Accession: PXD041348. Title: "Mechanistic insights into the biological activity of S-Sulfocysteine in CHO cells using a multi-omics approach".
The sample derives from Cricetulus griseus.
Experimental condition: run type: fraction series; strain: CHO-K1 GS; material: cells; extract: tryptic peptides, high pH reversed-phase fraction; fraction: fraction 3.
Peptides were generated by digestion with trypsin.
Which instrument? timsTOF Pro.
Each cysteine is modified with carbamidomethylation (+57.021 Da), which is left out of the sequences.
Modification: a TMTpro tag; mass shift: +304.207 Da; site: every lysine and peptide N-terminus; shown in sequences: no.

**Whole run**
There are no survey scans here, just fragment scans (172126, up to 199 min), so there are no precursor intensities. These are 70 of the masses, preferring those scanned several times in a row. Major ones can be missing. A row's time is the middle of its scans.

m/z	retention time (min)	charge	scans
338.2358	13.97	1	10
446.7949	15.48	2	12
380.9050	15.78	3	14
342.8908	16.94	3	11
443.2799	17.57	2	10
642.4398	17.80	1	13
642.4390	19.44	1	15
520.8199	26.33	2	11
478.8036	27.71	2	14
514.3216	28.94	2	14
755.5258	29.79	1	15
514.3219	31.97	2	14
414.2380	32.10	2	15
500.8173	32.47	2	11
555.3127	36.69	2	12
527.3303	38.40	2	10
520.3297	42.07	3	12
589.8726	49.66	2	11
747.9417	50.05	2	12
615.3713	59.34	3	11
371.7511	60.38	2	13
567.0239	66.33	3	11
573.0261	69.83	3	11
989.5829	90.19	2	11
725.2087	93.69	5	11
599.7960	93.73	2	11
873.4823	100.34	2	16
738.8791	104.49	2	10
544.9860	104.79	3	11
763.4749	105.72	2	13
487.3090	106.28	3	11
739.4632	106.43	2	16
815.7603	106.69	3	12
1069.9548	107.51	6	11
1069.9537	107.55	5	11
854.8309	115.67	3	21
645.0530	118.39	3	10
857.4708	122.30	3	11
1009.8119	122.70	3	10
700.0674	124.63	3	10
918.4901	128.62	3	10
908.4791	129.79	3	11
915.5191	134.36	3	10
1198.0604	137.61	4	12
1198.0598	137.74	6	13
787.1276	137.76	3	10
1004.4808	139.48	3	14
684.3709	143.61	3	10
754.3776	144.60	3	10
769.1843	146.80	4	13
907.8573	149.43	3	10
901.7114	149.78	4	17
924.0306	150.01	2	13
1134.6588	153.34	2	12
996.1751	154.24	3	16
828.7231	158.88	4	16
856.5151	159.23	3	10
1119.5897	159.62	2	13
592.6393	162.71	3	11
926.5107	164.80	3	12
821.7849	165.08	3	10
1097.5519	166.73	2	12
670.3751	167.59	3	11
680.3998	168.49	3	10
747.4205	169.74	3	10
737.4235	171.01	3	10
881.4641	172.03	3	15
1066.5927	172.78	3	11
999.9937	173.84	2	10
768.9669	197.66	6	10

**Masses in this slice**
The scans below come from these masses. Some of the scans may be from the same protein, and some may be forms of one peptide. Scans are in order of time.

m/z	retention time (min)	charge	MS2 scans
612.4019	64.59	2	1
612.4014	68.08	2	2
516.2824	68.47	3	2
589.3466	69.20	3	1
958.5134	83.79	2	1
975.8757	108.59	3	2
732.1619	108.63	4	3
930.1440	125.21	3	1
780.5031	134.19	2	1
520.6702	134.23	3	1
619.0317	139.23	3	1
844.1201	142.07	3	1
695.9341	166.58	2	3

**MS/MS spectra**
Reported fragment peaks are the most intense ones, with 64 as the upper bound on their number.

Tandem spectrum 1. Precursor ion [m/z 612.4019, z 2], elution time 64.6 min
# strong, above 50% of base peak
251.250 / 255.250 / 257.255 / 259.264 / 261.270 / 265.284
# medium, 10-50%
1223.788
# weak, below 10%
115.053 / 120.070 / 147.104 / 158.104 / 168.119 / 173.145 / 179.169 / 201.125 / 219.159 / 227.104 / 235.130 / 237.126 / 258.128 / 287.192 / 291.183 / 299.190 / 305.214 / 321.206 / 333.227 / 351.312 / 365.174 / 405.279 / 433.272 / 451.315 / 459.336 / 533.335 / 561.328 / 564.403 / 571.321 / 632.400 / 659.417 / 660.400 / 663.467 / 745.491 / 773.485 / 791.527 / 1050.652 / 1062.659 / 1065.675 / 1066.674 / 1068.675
Matched peaks: 451.315 -> y1, 564.403 -> y2, 663.467 -> y3, 791.527 -> y5, 433.272 -> b2, 561.328 -> b4, 660.400 -> b5, 773.485 -> b6, 405.279 -> a2, 533.335 -> a4, 632.400 -> a5, 745.491 -> a6, 1223.788 -> precursor, 305.214 -> intact tag
Top candidate: GAAGVLK
Confidence: fairly confident

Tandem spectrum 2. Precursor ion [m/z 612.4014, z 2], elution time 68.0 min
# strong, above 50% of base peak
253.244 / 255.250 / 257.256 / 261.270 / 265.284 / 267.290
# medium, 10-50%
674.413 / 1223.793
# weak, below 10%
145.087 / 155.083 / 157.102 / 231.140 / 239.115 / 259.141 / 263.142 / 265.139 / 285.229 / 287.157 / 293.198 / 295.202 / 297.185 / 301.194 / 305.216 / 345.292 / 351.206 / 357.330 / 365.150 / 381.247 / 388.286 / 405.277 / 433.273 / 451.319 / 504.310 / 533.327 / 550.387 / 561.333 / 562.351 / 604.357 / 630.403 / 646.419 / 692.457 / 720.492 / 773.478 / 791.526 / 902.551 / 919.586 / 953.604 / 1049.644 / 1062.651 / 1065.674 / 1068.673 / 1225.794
Matched peaks: 451.319 -> y1, 720.492 -> y4, 791.526 -> y5, 433.273 -> b2, 504.310 -> b3, 561.333 -> b4, 773.478 -> b6, 405.277 -> a2, 1223.793 -> precursor, 305.216 -> intact tag
Top candidate: GAAGVLK
Confidence: tentative
Could also be: GAAGLVK (tentative)

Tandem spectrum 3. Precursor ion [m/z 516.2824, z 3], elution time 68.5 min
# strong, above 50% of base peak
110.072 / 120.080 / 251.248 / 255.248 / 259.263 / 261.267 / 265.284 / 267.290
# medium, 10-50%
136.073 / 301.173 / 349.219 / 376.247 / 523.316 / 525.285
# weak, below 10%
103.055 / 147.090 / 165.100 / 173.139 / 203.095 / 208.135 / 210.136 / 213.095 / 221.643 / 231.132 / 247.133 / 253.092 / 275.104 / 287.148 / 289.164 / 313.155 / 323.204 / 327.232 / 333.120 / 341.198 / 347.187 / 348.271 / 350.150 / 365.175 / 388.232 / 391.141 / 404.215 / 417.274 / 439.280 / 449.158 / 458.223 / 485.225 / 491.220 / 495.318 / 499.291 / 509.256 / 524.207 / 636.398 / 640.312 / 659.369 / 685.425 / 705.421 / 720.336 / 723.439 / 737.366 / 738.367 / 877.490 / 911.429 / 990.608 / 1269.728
Matched peaks: 289.164 -> y2, 388.232 -> y3, 525.285 -> y4, 640.312 -> y5, 737.366 -> y6, 911.429 -> y8, 376.247 -> b1, 523.316 -> b2, 636.398 -> b3, 723.439 -> b4, 720.336 -> y6-NH3, 705.421 -> b4-H2O, 495.318 -> a2, 110.072 -> immonium H, 120.080 -> immonium F
Top candidate: AFLSSPDHVNR
Confidence: fairly confident

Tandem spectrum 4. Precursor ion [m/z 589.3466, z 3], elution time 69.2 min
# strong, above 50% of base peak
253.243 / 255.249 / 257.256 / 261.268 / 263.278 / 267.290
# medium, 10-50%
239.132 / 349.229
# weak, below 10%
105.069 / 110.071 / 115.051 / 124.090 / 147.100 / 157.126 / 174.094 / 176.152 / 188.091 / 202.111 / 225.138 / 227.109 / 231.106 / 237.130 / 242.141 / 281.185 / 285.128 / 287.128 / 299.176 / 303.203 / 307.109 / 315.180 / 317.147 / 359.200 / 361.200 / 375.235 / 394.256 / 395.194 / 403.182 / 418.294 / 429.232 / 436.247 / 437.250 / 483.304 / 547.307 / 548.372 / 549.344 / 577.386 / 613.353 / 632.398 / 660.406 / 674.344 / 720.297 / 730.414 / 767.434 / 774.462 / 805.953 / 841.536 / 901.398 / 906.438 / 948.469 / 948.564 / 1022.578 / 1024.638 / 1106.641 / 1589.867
Matched peaks: none
Top candidate: not identified

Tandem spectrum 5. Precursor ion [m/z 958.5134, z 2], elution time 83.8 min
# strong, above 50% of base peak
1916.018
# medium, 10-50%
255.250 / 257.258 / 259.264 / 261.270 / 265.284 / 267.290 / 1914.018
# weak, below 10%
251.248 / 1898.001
Matched peaks: 1916.018 -> precursor
Top candidate: EVCQSSGQVWK
Confidence: tentative

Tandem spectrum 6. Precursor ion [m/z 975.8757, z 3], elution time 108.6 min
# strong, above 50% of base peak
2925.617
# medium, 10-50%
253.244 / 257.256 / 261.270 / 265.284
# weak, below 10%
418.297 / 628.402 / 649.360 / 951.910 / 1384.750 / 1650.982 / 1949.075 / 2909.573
Matched peaks: 1650.982 -> y9, 418.297 -> b1, 649.360 -> b3, 2925.617 -> precursor
Top candidate: LCASGAGAAPDPAVEEIKEK
Confidence: tentative

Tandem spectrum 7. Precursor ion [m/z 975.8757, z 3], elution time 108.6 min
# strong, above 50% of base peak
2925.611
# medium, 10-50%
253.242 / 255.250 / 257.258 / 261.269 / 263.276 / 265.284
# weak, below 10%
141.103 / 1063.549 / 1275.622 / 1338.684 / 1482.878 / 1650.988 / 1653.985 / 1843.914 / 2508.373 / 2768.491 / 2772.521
Matched peaks: 1482.878 -> y7, 1650.988 -> y9, 2508.373 -> y19, 1063.549 -> b9, 1275.622 -> b11, 2925.611 -> precursor
Top candidate: LCASGAGAAPDPAVEEIKEK
Confidence: tentative

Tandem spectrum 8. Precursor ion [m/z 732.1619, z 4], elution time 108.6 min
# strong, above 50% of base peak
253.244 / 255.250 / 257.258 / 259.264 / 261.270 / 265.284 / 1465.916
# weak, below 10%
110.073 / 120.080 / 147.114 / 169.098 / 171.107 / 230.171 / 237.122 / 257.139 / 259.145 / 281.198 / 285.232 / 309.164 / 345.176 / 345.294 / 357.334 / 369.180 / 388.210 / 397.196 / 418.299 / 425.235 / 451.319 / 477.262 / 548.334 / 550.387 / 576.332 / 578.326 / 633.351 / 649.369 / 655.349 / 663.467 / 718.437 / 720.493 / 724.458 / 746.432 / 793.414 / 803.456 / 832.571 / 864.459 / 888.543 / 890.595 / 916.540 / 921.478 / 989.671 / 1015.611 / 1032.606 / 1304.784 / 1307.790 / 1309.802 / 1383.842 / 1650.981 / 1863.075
Matched peaks: 451.319 -> y1, 1383.842 -> y6, 1650.981 -> y9, 1863.075 -> y11, 418.299 -> b1, 578.326 -> b2, 649.369 -> b3, 793.414 -> b5, 864.459 -> b6, 921.478 -> b7
Top candidate: LCASGAGAAPDPAVEEIKEK
Confidence: fairly confident

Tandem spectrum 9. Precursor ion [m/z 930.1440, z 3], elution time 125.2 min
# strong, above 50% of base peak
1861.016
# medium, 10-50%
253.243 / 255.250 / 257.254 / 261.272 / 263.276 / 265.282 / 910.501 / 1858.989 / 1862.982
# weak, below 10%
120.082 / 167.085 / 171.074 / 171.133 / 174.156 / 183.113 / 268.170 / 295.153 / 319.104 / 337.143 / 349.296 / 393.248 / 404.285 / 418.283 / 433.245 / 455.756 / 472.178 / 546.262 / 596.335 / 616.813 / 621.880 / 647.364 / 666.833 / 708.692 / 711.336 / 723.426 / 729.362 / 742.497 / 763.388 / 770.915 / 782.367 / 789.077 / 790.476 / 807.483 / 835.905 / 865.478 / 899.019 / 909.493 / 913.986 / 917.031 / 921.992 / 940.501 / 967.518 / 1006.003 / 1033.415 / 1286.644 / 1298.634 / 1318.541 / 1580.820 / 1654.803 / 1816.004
Matched peaks: 807.483 -> y4, 967.518 -> y5, 1298.634 -> y8, 909.493 -> b5, 790.476 -> y4-NH3, 120.082 -> immonium F
Top candidate: ESQIFPPTTGGAEAMCQDLK
Confidence: tentative

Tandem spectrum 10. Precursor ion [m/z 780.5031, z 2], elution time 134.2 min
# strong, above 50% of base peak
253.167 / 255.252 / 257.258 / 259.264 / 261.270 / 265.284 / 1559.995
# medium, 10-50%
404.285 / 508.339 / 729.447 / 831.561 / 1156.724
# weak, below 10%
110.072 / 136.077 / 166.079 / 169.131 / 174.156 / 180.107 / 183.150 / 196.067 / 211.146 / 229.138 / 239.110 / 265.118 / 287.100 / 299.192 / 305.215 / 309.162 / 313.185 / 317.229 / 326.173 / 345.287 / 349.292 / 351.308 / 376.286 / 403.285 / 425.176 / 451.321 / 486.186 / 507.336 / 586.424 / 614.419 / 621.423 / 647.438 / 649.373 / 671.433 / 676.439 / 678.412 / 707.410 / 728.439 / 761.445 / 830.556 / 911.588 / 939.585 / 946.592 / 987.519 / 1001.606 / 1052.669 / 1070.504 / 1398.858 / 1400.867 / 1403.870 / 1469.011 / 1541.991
Matched peaks: 451.321 -> y1, 508.339 -> y2, 621.423 -> y3, 831.561 -> y5, 946.592 -> y6, 1156.724 -> y8, 404.285 -> b1, 614.419 -> b3, 729.447 -> b4, 939.585 -> b6, 1052.669 -> b7, 376.286 -> a1, 586.424 -> a3, 911.588 -> a6, 1559.995 -> precursor, 326.173 -> internal PLD, 305.215 -> intact tag
Top candidate: VPLDPLIGK
Confidence: confident

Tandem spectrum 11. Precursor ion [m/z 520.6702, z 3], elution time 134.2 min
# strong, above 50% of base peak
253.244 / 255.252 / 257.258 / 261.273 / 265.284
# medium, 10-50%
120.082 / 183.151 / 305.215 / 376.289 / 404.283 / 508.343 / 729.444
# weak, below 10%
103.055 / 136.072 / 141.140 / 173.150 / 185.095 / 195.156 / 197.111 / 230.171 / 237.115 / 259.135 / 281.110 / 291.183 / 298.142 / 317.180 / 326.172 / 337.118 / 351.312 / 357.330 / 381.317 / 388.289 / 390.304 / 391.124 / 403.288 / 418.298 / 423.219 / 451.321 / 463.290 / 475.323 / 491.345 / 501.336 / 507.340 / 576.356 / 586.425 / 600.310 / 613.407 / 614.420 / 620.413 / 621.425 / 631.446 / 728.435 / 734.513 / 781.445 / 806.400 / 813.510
Same neutral mass as scan 10, at another charge and at about the same time. The peaks in common include scan 10's b1, b3, b4, y1, y2 and y3.
Matched peaks: 451.321 -> y1, 508.343 -> y2, 621.425 -> y3, 734.513 -> y4, 404.283 -> b1, 501.336 -> b2, 614.420 -> b3, 729.444 -> b4, 376.289 -> a1, 586.425 -> a3, 305.215 -> intact tag
Top candidate: VPLDPLIGK
Confidence: confident

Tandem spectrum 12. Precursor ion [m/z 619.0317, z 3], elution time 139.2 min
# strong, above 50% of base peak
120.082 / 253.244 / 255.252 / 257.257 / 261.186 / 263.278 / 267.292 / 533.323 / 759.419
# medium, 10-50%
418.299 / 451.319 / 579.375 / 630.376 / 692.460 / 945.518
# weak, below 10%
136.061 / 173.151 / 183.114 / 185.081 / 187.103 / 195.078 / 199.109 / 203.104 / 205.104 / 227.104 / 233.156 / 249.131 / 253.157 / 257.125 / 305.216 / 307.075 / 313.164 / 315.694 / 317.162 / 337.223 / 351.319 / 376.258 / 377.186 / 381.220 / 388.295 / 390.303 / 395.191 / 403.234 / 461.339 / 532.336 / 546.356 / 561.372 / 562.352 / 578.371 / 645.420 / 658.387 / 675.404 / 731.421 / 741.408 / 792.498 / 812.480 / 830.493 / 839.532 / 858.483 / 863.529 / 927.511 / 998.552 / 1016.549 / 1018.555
Matched peaks: 451.319 -> y1, 579.375 -> y2, 692.460 -> y3, 839.532 -> y4, 418.299 -> b1, 533.323 -> b2, 630.376 -> b3, 759.419 -> b4, 858.483 -> b5, 945.518 -> b6, 1016.549 -> b7, 562.352 -> y2-NH3, 741.408 -> b4-H2O, 927.511 -> b6-H2O, 998.552 -> b7-H2O, 390.303 -> a1, 731.421 -> a4, 830.493 -> a5, 120.082 -> immonium F, 305.216 -> intact tag
Top candidate: IDPEVSAFLQK
Confidence: confident

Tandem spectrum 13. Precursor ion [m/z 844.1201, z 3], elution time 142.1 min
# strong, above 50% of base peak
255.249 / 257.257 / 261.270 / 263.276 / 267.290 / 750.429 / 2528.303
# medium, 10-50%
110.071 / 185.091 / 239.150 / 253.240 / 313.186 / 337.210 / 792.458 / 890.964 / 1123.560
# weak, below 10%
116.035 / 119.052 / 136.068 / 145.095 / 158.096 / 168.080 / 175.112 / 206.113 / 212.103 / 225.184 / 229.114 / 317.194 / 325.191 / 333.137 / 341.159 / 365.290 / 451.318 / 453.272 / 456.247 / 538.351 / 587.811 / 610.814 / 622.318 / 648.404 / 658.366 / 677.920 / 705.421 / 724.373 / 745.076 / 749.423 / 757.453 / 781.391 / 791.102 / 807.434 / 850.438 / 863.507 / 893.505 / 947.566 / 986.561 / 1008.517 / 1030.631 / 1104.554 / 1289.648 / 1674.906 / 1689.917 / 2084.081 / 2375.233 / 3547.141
Matched peaks: 451.318 -> y1, 538.351 -> y2, 750.429 -> y4, 863.507 -> y5, 648.404 -> b3, 705.421 -> b4, 792.458 -> b5, 893.505 -> b6, 1123.560 -> b8
Top candidate: IMVGSTDDPSVFNLPDSK
Confidence: confident

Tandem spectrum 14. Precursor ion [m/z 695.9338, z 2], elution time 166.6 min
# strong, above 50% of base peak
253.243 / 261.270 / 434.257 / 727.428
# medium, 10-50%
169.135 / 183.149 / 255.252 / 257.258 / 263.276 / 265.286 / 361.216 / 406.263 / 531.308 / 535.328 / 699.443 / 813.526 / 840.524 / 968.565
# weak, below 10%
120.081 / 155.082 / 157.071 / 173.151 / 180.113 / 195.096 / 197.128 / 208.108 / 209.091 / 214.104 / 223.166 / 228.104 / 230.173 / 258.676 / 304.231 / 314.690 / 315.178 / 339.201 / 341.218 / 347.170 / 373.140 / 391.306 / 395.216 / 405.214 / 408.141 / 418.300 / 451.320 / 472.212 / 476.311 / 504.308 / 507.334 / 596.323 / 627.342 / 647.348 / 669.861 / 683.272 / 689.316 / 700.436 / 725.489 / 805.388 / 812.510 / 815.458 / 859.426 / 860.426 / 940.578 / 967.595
Matched peaks: none
Top candidate: unknown

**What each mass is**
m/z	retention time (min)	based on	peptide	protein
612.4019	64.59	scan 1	GAAGVLK	Biorientation of chromosomes in cell division protein 1 (A0A061IIC1)
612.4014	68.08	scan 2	GAAGVLK (only a guess)	Biorientation of chromosomes in cell division protein 1 (A0A061IIC1), if the peptide is right
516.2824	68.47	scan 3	AFLSSPDHVNR	Glutathione S-transferase (G3I3Y6)
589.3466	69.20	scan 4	unlabelled	-
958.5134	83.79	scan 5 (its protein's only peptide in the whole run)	EVCQSSGQVWK (uncertain)	Fbxo21, if the peptide is right (rests on one peptide)
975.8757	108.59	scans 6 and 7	LCASGAGAAPDPAVEEIKEK (uncertain)	Nubp1, if the peptide is right
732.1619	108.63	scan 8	LCASGAGAAPDPAVEEIKEK	Nubp1
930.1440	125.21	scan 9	ESQIFPPTTGGAEAMCQDLK (uncertain)	Nubp1, if the peptide is right
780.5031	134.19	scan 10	VPLDPLIGK	Nubp1
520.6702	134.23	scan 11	VPLDPLIGK	Nubp1
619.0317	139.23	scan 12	IDPEVSAFLQK	Pmm1
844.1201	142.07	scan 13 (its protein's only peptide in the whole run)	IMVGSTDDPSVFNLPDSK	Prkab2 (rests on one peptide)
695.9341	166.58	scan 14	unlabelled	-

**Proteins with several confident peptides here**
- Scans 8, 10 and 11: 2 peptides of Cytosolic Fe-S cluster assembly factor NUBP1 (Nubp1, A0A061HZP1). These scans cover residues 30-49 and 267-275 of its 323 residues. Scans 6, 7 and 9 may belong here too.